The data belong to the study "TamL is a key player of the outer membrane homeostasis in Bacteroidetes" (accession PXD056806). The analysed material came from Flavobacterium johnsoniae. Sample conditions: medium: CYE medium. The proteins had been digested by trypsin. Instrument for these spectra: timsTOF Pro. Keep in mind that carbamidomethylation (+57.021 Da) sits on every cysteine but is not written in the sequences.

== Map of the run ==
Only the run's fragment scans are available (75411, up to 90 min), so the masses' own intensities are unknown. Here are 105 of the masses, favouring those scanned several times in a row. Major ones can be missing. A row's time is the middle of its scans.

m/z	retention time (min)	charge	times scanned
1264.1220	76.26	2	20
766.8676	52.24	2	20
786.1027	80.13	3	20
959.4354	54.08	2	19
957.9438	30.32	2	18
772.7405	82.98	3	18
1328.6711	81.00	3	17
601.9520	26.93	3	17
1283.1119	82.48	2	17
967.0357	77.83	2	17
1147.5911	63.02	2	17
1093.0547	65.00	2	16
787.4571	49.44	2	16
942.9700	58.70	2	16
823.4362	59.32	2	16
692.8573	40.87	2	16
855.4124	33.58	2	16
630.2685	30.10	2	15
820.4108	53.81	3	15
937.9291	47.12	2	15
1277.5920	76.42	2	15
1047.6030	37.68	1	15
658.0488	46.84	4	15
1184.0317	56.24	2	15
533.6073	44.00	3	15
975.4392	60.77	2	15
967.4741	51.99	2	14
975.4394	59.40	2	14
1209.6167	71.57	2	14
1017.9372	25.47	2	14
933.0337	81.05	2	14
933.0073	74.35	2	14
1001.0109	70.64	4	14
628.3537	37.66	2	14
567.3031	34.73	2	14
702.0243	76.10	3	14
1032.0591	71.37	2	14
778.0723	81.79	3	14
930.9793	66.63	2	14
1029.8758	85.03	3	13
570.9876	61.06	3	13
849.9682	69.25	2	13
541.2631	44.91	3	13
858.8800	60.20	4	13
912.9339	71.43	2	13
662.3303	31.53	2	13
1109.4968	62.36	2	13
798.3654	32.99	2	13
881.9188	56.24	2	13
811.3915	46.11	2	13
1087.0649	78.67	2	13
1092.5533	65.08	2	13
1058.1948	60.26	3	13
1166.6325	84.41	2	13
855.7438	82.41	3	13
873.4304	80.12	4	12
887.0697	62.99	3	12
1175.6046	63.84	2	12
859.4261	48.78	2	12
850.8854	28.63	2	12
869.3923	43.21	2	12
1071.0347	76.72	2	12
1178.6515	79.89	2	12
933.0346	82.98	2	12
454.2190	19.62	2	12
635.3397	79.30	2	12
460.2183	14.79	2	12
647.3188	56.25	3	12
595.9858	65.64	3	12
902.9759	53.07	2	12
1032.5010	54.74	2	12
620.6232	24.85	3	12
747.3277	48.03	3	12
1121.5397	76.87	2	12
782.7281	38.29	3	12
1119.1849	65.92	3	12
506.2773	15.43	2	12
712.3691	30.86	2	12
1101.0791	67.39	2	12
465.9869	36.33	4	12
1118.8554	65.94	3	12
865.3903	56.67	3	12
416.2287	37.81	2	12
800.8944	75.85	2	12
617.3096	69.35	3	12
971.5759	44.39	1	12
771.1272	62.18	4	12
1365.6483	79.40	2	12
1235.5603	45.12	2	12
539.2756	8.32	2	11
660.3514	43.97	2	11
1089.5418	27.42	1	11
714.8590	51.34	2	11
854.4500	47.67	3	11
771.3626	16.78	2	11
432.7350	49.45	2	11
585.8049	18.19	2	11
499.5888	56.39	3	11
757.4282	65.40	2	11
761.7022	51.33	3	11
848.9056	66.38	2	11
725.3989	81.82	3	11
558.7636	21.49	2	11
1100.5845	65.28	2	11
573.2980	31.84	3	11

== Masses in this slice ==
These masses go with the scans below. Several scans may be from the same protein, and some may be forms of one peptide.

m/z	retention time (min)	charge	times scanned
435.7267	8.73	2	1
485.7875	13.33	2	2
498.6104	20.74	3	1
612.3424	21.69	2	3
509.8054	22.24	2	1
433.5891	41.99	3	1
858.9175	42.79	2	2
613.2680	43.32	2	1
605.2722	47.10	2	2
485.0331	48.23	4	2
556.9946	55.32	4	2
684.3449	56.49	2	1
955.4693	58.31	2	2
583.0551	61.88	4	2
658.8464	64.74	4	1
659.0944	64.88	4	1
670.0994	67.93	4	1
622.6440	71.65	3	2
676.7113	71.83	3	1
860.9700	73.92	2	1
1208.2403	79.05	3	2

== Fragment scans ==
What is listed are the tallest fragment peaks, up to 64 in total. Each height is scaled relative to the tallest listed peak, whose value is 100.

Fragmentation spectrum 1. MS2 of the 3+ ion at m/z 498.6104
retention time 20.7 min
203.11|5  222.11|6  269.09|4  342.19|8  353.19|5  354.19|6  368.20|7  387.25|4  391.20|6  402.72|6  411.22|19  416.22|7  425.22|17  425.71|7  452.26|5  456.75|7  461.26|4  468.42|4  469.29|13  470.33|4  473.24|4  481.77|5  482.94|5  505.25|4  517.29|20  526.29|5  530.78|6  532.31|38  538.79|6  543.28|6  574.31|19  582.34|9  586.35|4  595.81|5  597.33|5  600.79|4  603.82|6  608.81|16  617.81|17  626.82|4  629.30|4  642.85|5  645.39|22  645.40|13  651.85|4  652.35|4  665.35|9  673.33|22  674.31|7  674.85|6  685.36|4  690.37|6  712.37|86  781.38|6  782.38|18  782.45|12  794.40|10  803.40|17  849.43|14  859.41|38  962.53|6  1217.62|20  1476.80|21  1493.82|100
Assigned peaks:
y5 532.31
y6 +L 645.39
y7 +H 782.45
b4 469.29
b6 +NE 712.37
b7 +H 849.43
b7++ 425.22
b8 +L 962.53
b8++ 481.77
b9++ +A 517.29
b10++ +N 574.31
b11++ +S 617.81
y11-NH3++ 603.82
b3-NH3 353.19
b4-NH3 452.26
b7-H2O++ 416.22
b11-NH3 1217.62
b11-H2O++ 608.81
b12-H2O++ 665.35
p 1493.82
Best hit: NRVVNEHLANSLK - 99%

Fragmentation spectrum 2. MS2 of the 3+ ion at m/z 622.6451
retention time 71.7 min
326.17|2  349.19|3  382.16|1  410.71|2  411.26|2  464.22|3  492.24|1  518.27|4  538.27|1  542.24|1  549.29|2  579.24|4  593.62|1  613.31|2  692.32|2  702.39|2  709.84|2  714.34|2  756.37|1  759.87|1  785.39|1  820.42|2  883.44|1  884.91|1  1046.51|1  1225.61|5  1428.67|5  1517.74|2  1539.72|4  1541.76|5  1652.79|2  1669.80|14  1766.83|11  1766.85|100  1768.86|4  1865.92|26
Assigned peaks:
y3 +AMK 349.19
y4 +D 464.22
y5 +D 579.24
y6 +I 692.32
y7 +K 820.42
y7++ 410.71
y8++ +Y 492.24
y10 +EL 1225.61
y10++ 613.31
y12++ +SD 714.34
y14 +EI 1669.80
y15 +P 1766.85
b3 +VPE 326.17
b8 883.44
b9 +Y 1046.51
b13 1517.74
y14-NH3 1652.79
p 1865.92
internal PEISD 542.24
Best hit: VPEISDELYKIDDAMK - 99%

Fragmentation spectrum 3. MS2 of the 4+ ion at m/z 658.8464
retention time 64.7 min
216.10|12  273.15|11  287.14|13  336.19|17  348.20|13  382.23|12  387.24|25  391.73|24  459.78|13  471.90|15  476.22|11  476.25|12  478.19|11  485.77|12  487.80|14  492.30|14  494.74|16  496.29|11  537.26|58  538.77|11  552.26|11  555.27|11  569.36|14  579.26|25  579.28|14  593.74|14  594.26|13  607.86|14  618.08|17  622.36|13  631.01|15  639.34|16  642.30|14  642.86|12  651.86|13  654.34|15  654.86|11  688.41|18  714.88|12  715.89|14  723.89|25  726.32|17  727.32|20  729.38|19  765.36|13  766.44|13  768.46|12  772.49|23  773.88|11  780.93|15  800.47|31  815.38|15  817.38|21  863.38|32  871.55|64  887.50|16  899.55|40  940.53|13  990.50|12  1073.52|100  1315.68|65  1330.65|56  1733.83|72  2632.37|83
Assigned peaks:
y5 579.26
y6 +F 726.32
y7 +H 863.38
y9 +PI 1073.52
y9++ 537.26
y12 +SGI 1330.65
y16 1733.83
b7 800.47
b8 +V 899.55
b12++ 651.86
b14++ +SG 723.89
y4-NH3++ 216.10
b7-H2O++ 391.73
b12-H2O++ 642.86
b14-H2O++ 714.88
a7 772.49
a8 871.55
p-H2O++++ 654.34
p 2632.37
Best hit: FRKPGTLVTSNTSGIPIHFMSEGR - 90%

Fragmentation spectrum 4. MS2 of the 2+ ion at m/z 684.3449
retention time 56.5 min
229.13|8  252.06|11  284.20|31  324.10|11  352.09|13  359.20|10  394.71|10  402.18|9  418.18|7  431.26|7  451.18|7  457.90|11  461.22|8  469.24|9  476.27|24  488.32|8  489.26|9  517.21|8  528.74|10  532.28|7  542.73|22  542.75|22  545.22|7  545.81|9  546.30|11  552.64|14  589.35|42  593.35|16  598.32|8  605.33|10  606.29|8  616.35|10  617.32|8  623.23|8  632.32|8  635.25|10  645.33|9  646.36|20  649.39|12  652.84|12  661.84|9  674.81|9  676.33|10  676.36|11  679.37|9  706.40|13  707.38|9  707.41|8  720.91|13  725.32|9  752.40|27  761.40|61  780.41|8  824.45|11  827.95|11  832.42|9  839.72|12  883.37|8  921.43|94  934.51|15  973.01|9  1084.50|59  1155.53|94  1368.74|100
Assigned peaks:
y4 476.27
y5 +L 589.35
y6 +G 646.36
y7 +D 761.40
y8 +C 921.43
y8++ 461.22
y9 +Y 1084.50
y9++ 542.75
y10 +A 1155.53
b3 +IVA 284.20
y2-NH3 229.13
internal YC 324.10
Best hit: IVAYCDGLMVAR - 99%

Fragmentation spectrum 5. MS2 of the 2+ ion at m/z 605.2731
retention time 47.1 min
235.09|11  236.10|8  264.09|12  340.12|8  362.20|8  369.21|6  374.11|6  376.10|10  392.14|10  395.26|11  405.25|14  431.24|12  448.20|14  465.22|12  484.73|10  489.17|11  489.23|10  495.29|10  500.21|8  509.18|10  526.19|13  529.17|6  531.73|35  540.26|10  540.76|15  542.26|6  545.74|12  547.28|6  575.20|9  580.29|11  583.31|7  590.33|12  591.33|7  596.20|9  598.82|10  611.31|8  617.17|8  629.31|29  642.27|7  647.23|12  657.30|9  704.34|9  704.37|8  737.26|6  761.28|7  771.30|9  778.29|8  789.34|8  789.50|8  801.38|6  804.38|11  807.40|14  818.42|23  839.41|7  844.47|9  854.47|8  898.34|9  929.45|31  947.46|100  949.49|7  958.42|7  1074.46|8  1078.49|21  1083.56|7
Assigned peaks:
y5 590.33
y6 +N 704.37
y7 +N 818.42
y8 +E 947.46
y9 +M 1078.49
b3 +MME 392.14
y7-NH3 801.38
y8-H2O 929.45
y8-H2O++ 465.22
b3-H2O 374.11
Best hit: MMENNWLGSK - 99%

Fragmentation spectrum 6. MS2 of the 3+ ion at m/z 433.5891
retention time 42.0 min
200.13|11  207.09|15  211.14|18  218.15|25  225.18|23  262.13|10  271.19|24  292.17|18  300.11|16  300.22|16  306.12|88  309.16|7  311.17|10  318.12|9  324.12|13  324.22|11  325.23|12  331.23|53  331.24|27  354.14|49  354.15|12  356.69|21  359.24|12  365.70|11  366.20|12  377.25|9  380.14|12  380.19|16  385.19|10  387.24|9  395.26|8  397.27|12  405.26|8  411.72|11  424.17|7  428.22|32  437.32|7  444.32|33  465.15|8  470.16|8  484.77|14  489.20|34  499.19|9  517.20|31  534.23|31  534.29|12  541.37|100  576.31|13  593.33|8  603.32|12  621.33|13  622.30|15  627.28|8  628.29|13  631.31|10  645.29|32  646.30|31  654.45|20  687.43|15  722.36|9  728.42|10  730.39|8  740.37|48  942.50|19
Assigned peaks:
y2 +AK 218.15
y3 +I 331.24
y4 +I 444.32
y5 +P 541.37
y5++ 271.19
y6 +I 654.45
b3 +HSE 354.14
b4 +Y 517.20
b5 +K 645.29
b7++ +IP 428.22
b8++ +I 484.77
b2-H2O 207.09
b4-H2O 499.19
b5-H2O 627.28
b6-H2O 740.37
internal IPI 324.22
internal SEY 380.14
internal PIIA 395.26
internal EYKI 534.29
Best hit: HSEYKIPIIAK - 99%

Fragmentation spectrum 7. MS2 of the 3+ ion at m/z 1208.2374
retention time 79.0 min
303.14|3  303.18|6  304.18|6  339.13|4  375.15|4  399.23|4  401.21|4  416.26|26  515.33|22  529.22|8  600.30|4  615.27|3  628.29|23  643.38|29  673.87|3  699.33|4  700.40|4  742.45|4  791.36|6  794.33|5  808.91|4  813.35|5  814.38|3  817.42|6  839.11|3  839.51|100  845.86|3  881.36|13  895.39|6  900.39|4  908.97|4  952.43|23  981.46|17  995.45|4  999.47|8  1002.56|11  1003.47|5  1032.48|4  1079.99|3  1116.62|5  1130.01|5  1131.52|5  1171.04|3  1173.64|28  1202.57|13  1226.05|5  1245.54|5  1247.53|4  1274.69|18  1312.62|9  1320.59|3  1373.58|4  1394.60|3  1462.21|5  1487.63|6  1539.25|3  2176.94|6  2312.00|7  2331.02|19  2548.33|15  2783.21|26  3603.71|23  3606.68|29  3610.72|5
Assigned peaks: -
Best hit: unassigned

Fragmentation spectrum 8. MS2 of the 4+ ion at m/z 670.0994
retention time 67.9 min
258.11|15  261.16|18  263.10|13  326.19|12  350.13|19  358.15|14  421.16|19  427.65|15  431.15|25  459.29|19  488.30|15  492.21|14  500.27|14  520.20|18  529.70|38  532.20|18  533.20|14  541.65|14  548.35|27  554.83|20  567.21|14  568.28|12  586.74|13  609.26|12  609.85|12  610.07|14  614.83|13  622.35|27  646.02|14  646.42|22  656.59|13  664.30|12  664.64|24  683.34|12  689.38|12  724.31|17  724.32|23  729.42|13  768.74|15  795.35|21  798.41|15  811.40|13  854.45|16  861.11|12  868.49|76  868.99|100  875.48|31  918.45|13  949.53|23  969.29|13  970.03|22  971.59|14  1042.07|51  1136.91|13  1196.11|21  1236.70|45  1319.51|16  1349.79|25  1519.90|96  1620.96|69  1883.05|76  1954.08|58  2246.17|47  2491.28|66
Assigned peaks:
y2 +NK 261.16
y4 +VV 459.29
y9 971.59
y10++ +H 554.83
y11 +Q 1236.70
y12 +L 1349.79
y13+++ +L 488.30
y14 +G 1519.90
y15 +T 1620.96
y16++ +D 868.49
y17 +F 1883.05
y18 +A 1954.08
y19++ +E 1042.07
y20 +Y 2246.17
y23 +TSG 2491.28
b7 724.32
b8 +A 795.35
y11-H2O++ 609.85
internal FD 263.10
internal GYE 350.13
Best hit: VSTSGYEAFDTGLLQHGKDVIVVNK - 99%

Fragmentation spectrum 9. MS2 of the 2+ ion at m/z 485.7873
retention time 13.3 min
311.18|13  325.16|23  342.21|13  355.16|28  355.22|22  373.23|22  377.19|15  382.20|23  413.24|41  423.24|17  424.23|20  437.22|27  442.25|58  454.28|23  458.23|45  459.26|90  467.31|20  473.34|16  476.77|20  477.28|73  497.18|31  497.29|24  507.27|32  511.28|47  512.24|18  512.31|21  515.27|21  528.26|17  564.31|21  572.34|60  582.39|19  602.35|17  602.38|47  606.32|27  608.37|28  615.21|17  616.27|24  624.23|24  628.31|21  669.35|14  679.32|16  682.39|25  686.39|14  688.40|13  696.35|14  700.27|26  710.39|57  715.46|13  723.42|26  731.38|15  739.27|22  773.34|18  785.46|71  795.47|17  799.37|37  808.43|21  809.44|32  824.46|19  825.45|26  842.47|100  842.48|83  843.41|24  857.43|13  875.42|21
Assigned peaks:
y4 459.26
y5 +L 572.34
y6 +N 686.39
y7 +V 785.46
y8 +G 842.47
b5 512.31
b7 +PN 723.42
b8 +T 824.46
y6-NH3 669.35
y8-NH3 825.45
b4-NH3 382.20
p-NH3++ 477.28
Best hit: KGVNLPNTK - 99%

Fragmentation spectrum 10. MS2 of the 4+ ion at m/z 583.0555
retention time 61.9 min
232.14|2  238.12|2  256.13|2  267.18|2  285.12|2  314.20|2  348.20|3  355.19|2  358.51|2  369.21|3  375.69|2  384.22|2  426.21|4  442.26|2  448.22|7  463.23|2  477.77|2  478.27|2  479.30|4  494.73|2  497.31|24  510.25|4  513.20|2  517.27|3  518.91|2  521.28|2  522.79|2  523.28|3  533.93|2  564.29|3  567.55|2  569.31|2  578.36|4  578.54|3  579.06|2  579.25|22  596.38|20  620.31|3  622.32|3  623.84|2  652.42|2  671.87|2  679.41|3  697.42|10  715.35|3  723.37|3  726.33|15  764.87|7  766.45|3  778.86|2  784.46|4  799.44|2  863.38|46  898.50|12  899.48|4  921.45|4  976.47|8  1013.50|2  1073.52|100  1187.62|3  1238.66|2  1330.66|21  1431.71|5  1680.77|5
Against scan 3, the neutral mass is about 303.16 Da lighter. The peaks in common include that scan's y5, y6, y7, y9 and y12. Shifted by that mass: scan 3's b7 to 497.31 (b5 here), b8 to 596.38 (b6 here).
Assigned peaks:
y2 +GR 232.14
y4 +SE 448.22
y5 +M 579.25
y6 +F 726.33
y7 +H 863.38
y8 +I 976.47
y9 +P 1073.52
y9+++ 358.51
y11++ +GI 622.32
y12 +S 1330.66
y13 +T 1431.71
b4 384.22
b5 +L 497.31
b6 +V 596.38
b7 +T 697.42
b8 +S 784.46
b9 +N 898.50
y14-NH3++ 764.87
b5-H2O 479.30
b6-H2O 578.36
b7-H2O 679.41
b8-H2O 766.45
b13-H2O 1238.66
p-H2O++++ 578.54
internal PGT-H2O 238.12
internal PGT 256.13
internal PIH 348.20
internal SGIP 355.19
internal PGTL 369.21
Best hit: KPGTLVTSNTSGIPIHFMSEGR - 99%

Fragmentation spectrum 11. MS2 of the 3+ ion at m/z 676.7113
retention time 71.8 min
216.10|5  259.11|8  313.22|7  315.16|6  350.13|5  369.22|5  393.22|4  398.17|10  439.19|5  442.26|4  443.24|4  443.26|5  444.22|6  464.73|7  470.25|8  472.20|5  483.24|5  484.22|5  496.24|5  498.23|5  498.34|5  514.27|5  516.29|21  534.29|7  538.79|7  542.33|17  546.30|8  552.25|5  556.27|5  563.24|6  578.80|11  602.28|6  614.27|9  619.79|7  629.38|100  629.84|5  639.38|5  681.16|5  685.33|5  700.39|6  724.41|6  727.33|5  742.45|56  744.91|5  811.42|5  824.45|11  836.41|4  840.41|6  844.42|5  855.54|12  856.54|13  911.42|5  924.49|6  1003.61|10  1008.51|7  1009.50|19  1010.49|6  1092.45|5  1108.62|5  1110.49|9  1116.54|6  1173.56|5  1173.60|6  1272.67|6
Assigned peaks:
y4 516.29
y5 +L 629.38
y6 +I 742.45
y7 +I 855.54
b2 +SQ 216.10
b4 +VK 443.26
b5 +V 542.33
b6 +P 639.38
b8 +GQ 824.45
b9++ +D 470.25
b11 +SF 1173.60
b13++ +II 700.39
b10-H2O 1008.51
b10-NH3 1009.50
internal PGQD 398.17
y7 isotope 856.54
Best hit: SQVKVPGQDSFIILNNIR - 99%

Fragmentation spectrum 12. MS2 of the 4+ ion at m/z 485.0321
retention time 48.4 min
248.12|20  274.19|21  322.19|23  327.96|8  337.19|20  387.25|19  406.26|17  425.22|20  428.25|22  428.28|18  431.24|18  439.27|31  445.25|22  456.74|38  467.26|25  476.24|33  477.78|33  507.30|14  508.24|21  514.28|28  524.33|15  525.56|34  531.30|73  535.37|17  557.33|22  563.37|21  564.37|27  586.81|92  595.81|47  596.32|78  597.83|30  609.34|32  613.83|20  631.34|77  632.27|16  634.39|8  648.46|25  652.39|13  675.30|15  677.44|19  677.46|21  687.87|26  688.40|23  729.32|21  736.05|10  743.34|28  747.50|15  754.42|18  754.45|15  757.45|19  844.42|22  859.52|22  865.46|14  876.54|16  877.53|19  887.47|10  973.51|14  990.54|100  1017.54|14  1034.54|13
Assigned peaks:
y7++ 467.26
y8 +G 990.54
y9++ +A 531.30
y10++ +E 595.81
y11++ +A 631.34
y12++ +L 687.87
b3 +KHA 337.19
b5 +LL 563.37
b7 +LA 747.50
b8 +E 876.54
y4-NH3 524.33
y5-NH3 652.39
y8-NH3 973.51
y10-H2O++ 586.81
b8-NH3 859.52
a5 535.37
internal HAL 322.19
Best hit: KHALLLAEAGYTQPIRR - 90%

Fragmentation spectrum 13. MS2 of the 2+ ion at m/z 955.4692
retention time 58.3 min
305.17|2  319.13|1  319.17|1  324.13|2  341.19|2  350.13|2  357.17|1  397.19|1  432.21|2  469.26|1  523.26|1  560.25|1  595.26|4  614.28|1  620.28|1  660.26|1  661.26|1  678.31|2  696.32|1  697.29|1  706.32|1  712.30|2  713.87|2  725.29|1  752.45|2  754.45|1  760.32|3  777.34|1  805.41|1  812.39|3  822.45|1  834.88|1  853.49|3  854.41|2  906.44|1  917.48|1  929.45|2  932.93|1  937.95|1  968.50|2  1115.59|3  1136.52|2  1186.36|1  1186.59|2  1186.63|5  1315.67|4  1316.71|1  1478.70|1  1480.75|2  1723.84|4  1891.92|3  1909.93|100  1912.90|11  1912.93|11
Against scan 8, the neutral mass is about 767.44 Da lighter. Shifted by that mass: scan 8's y11 to 469.26 (y4 here), y14 to 752.45 (y7 here), y17 to 1115.59 (y10 here), y18 to 1186.63 (y11 here), y20 to 1478.70 (y13 here).
Assigned peaks:
y3 +HGK 341.19
y4 +Q 469.26
y7 +GLL 752.45
y8 +T 853.49
y9 +D 968.50
y10 +F 1115.59
y11 +A 1186.63
y12 +E 1315.67
y13 +Y 1478.70
y16 +TSG 1723.84
b5 432.21
b6 +Y 595.26
b4-H2O 357.17
b7-H2O 706.32
b8-H2O 777.34
p 1909.93
Best hit: VSTSGYEAFDTGLLQHGK - 99%

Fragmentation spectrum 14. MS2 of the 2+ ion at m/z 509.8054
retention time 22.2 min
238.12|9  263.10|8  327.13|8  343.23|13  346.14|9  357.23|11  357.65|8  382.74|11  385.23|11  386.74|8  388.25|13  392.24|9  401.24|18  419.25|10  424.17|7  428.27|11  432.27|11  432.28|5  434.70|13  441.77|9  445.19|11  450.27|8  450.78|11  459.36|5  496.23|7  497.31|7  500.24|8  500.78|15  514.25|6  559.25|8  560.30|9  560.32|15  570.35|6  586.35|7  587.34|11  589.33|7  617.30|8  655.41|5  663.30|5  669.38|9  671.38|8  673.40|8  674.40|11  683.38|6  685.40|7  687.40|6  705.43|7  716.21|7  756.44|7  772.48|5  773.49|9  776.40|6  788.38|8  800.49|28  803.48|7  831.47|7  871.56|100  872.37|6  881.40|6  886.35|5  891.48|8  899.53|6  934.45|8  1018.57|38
Assigned peaks:
y6 587.34
b3 +FRK 432.27
b5 +PG 586.35
b6 +T 687.40
b7 +L 800.49
b8 +V 899.53
b8++ 450.27
b6-H2O 669.38
b8-NH3++ 441.77
a7 772.48
a8 871.56
Best hit: FRKPGTLVT - 55%

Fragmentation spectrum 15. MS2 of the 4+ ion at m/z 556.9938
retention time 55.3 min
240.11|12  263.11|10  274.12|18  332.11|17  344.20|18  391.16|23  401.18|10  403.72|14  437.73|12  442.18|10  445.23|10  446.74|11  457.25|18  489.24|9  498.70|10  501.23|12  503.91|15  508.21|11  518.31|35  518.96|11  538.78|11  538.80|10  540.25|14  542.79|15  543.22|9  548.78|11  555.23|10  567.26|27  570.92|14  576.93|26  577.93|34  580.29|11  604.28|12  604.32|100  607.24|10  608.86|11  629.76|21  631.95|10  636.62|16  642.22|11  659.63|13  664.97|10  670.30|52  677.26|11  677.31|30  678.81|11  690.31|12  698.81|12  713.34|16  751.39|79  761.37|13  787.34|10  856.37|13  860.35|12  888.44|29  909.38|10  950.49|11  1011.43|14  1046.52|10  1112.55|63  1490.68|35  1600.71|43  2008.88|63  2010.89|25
Assigned peaks:
y4 457.25
y5 +F 604.32
y6 +F 751.39
y7 +H 888.44
y9 +GT 1046.52
y11++ +FC 677.31
y12 +H 1490.68
y13+++ +Q 540.25
y15+++ +FQ 631.95
y16 +D 2008.88
y16+++ 670.30
b3 +SED 332.11
b5 +FQ 607.24
y13-H2O 1600.71
internal DFQ 391.16
Best hit: SEDFQQHFCGTHFFNPAR - 99%

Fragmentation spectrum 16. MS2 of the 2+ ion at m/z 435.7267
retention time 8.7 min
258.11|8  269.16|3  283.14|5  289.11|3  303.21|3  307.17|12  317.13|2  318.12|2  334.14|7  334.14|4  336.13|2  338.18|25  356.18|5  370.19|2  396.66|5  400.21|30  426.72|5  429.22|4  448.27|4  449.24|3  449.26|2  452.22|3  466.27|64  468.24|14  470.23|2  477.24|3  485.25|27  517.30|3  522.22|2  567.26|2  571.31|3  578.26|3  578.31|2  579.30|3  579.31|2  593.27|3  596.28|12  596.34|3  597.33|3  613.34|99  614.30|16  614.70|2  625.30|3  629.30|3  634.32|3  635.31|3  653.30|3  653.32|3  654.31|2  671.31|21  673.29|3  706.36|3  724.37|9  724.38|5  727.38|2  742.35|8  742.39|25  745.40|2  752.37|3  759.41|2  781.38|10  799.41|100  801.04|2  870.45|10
Assigned peaks:
y2 +RK 303.21
y3 +Y 466.27
y4 +F 613.34
y4++ 307.17
y5 +E 742.39
y6 +G 799.41
y6++ 400.21
b3 +AGE 258.11
y3-H2O 448.27
y3-NH3 449.26
y5-H2O 724.38
p-H2O++ 426.72
internal GEF 334.14
internal EFYR 596.28
Best hit: AGEFYRK - 99%

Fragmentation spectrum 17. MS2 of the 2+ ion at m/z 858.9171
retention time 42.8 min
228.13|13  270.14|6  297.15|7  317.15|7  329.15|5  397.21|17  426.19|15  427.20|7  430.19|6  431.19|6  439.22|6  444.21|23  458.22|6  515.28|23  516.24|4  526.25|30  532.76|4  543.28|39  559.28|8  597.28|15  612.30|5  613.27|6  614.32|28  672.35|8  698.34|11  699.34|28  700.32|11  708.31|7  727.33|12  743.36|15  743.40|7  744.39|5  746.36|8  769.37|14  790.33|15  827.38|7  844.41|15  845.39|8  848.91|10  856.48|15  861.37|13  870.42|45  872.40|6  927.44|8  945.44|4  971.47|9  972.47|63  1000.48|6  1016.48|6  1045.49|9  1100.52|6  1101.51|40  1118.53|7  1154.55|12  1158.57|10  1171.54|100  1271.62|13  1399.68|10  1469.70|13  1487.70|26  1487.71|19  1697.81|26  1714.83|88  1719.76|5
Assigned peaks:
y6 790.33
y7 +A 861.37
y7++ 431.19
y9 +AL 1045.49
y10 +L 1158.57
b4 458.22
b5 +T 559.28
b6 +L 672.35
b7 +A 743.40
b8 +L 856.48
y13-NH3++ 743.36
Best hit: LTNETLALAQNDEER - 90%
Further peaks fit a co-eluting peptide: NISEVAETTATAEYSK/2 at m/z 857.41, with y3 397.21, b4 444.21, y4 526.25, b5 543.28, y5 597.28, b6 614.32, y7 769.37, b8 844.41, y8 870.42, y9 971.47, y11 1171.54

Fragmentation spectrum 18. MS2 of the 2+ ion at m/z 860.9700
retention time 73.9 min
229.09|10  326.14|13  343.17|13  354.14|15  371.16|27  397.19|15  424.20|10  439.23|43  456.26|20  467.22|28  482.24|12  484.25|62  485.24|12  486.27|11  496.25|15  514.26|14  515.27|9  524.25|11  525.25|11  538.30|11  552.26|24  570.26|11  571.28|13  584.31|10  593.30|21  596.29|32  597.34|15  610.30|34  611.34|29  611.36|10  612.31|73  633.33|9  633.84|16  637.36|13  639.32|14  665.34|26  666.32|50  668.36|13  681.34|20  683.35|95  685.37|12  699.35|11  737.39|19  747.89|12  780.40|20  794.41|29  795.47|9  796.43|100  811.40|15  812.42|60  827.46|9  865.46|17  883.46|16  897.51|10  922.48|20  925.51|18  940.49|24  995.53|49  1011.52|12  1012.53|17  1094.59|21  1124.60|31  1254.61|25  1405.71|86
Assigned peaks:
y7 796.43
b5 584.31
b7 +LN[Deamidated] 812.42
b8 +I 925.51
b9 +S 1012.53
b7-H2O 794.41
a8 897.51
Best hit: EIRQGLN[Deamidated]ISKTSAFR - 45%

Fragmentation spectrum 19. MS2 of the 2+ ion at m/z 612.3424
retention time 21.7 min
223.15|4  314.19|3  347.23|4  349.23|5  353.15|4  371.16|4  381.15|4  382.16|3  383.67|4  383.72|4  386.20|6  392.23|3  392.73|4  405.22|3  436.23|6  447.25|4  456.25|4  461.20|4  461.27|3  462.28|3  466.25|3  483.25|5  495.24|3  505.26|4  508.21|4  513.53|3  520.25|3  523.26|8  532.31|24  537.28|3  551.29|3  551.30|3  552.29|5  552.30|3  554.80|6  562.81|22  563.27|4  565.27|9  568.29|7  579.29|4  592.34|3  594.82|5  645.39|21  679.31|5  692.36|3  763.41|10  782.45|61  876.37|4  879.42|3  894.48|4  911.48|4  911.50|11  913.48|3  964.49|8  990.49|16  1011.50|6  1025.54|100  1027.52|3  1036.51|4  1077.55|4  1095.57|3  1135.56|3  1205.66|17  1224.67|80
Relative to scan 1, the neutral mass is about 270.14 Da lighter. The peaks in common include that scan's y5, y6 and y7. Moved by the same mass: scan 1's b7 to 579.29 (b5 here).
Assigned peaks:
y3 +SLK 347.23
y4 +N 461.27
y5 +A 532.31
y6 +L 645.39
y7 +H 782.45
y8 +E 911.50
y8++ 456.25
y9 +N 1025.54
y10++ +V 562.81
b5 579.29
b6 +L 692.36
b7 +A 763.41
b9 +NS 964.49
b10 +L 1077.55
y6-H2O++ 314.19
y8-NH3 894.48
y8-H2O++ 447.25
internal LANS 386.20
Best hit: VVNEHLANSLK - 99%

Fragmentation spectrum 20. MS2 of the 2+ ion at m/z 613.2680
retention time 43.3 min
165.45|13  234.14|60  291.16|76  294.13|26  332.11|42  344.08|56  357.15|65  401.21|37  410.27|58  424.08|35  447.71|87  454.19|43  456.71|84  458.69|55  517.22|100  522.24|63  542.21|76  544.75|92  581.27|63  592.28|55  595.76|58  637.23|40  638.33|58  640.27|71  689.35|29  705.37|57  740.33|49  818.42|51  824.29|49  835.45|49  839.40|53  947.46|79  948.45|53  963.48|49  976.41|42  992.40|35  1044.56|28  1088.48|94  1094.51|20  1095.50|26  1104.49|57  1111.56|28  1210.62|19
Compared with scan 5, this peptide measures about 15.99 Da heavier. Recurring here: scan 5's y7 and y8. Moved by the same mass: scan 5's y9 to 1094.51.
Assigned peaks:
y2 +SK 234.14
y3 +G 291.16
y7 818.42
y8 +E 947.46
y9 +M[Oxidation] 1094.51
b8 992.40
Best hit: MM[Oxidation]ENNWLGSK - 60% / M[Oxidation]MENNWLGSK - 30%
These differ only in where the modification sits.

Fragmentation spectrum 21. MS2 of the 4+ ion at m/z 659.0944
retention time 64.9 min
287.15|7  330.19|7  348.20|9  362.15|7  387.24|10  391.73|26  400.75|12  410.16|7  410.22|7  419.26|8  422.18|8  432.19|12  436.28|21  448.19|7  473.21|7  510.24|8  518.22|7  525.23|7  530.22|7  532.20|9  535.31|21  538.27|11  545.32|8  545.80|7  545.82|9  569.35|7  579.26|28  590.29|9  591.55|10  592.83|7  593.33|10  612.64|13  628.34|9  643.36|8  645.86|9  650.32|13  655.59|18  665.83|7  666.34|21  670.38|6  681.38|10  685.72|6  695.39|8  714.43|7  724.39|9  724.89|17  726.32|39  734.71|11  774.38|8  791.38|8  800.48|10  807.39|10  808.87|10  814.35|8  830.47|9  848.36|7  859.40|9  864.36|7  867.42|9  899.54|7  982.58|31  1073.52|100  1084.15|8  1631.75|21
Assigned peaks:
y5 579.26
y6 +F 726.32
y7++ +H 432.19
y9 +PI 1073.52
y12++ +SGI 665.83
y16++ 867.42
b7 800.48
b7++ 400.75
b8 +V 899.54
b13++ 695.39
b2-NH3 287.15
b6-NH3 670.38
b7-H2O++ 391.73
b9-H2O 982.58
b10-H2O++ 535.31
b11-NH3++ 592.83
b12-NH3++ 643.36
b11-NH3++ isotope 593.33
Best hit: FRKPGTLVTSNTSGIPIHFMSEGR as its M+1 isotope - 60% / FRKPGTLVTSN[Deamidated]TSGIPIHFMSEGR - 25%
The 1 Da shift has two readings: isotope or deamidation.

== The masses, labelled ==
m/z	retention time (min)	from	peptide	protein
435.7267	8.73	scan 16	AGEFYRK	3-hydroxyacyl-CoA dehydrogenase, NAD-binding (A5FAL7)
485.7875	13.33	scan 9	KGVNLPNTK	Pyruvate kinase (A0A1M5HC92)
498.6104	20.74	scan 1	NRVVNEHLANSLK	3-hydroxyacyl-CoA dehydrogenase, NAD-binding (A5FAL7)
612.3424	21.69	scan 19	VVNEHLANSLK	3-hydroxyacyl-CoA dehydrogenase, NAD-binding (A5FAL7)
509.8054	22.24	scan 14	FRKPGTLVT (uncertain)	3-hydroxyacyl-CoA dehydrogenase, NAD-binding (A5FAL7), if the peptide is right
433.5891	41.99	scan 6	HSEYKIPIIAK	Pyruvate kinase (A0A1M5HC92)
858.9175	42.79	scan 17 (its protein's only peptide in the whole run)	LTNETLALAQNDEER	Uncharacterized protein (A0A1M5M806) (rests on one peptide)
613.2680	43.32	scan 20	MM[Oxidation]ENNWLGSK (site uncertain)	3-hydroxyacyl-CoA dehydrogenase, NAD-binding (A5FAL7)
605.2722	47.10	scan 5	MMENNWLGSK	3-hydroxyacyl-CoA dehydrogenase, NAD-binding (A5FAL7)
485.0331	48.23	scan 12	KHALLLAEAGYTQPIRR	3-hydroxyacyl-CoA dehydrogenase, NAD-binding (A5FAL7)
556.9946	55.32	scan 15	SEDFQQHFCGTHFFNPAR	3-hydroxyacyl-CoA dehydrogenase, NAD-binding (A5FAL7)
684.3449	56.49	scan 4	IVAYCDGLMVAR	Pyruvate kinase (A0A1M5HC92)
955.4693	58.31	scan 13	VSTSGYEAFDTGLLQHGK	3-hydroxyacyl-CoA dehydrogenase, NAD-binding (A5FAL7)
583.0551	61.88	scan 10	KPGTLVTSNTSGIPIHFMSEGR	3-hydroxyacyl-CoA dehydrogenase, NAD-binding (A5FAL7)
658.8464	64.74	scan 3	FRKPGTLVTSNTSGIPIHFMSEGR	3-hydroxyacyl-CoA dehydrogenase, NAD-binding (A5FAL7)
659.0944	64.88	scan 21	FRKPGTLVTSNTSGIPIHFMSEGR as its M+1 isotope (uncertain)	3-hydroxyacyl-CoA dehydrogenase, NAD-binding (A5FAL7)
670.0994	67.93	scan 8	VSTSGYEAFDTGLLQHGKDVIVVNK	3-hydroxyacyl-CoA dehydrogenase, NAD-binding (A5FAL7)
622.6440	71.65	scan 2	VPEISDELYKIDDAMK	3-hydroxyacyl-CoA dehydrogenase, NAD-binding (A5FAL7)
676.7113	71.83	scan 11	SQVKVPGQDSFIILNNIR	3-hydroxyacyl-CoA dehydrogenase, NAD-binding (A5FAL7)
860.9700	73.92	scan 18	EIRQGLN[Deamidated]ISKTSAFR (only a guess)	DNA primase (A5FDN7), if the peptide is right
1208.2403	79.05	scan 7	unknown	-

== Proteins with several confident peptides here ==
- Scans 1, 2, 3, 5, 8, 10, 11, 12, 13, 15, 16, 19, 20 and 21: 12 peptides of 3-hydroxyacyl-CoA dehydrogenase, NAD-binding (Fjoh_4753, A5FAL7). These scans cover residues 59-71, 125-166, 291-300, 357-363, 376-391, 455-472, 656-680 and 689-705 of its 796 residues. Scan 14 may belong here too.
- Scans 4, 6 and 9: 3 peptides of Pyruvate kinase (SAMN05444388_101800, A0A1M5HC92). These scans cover residues 158-166, 212-222 and 235-246 of its 477 residues.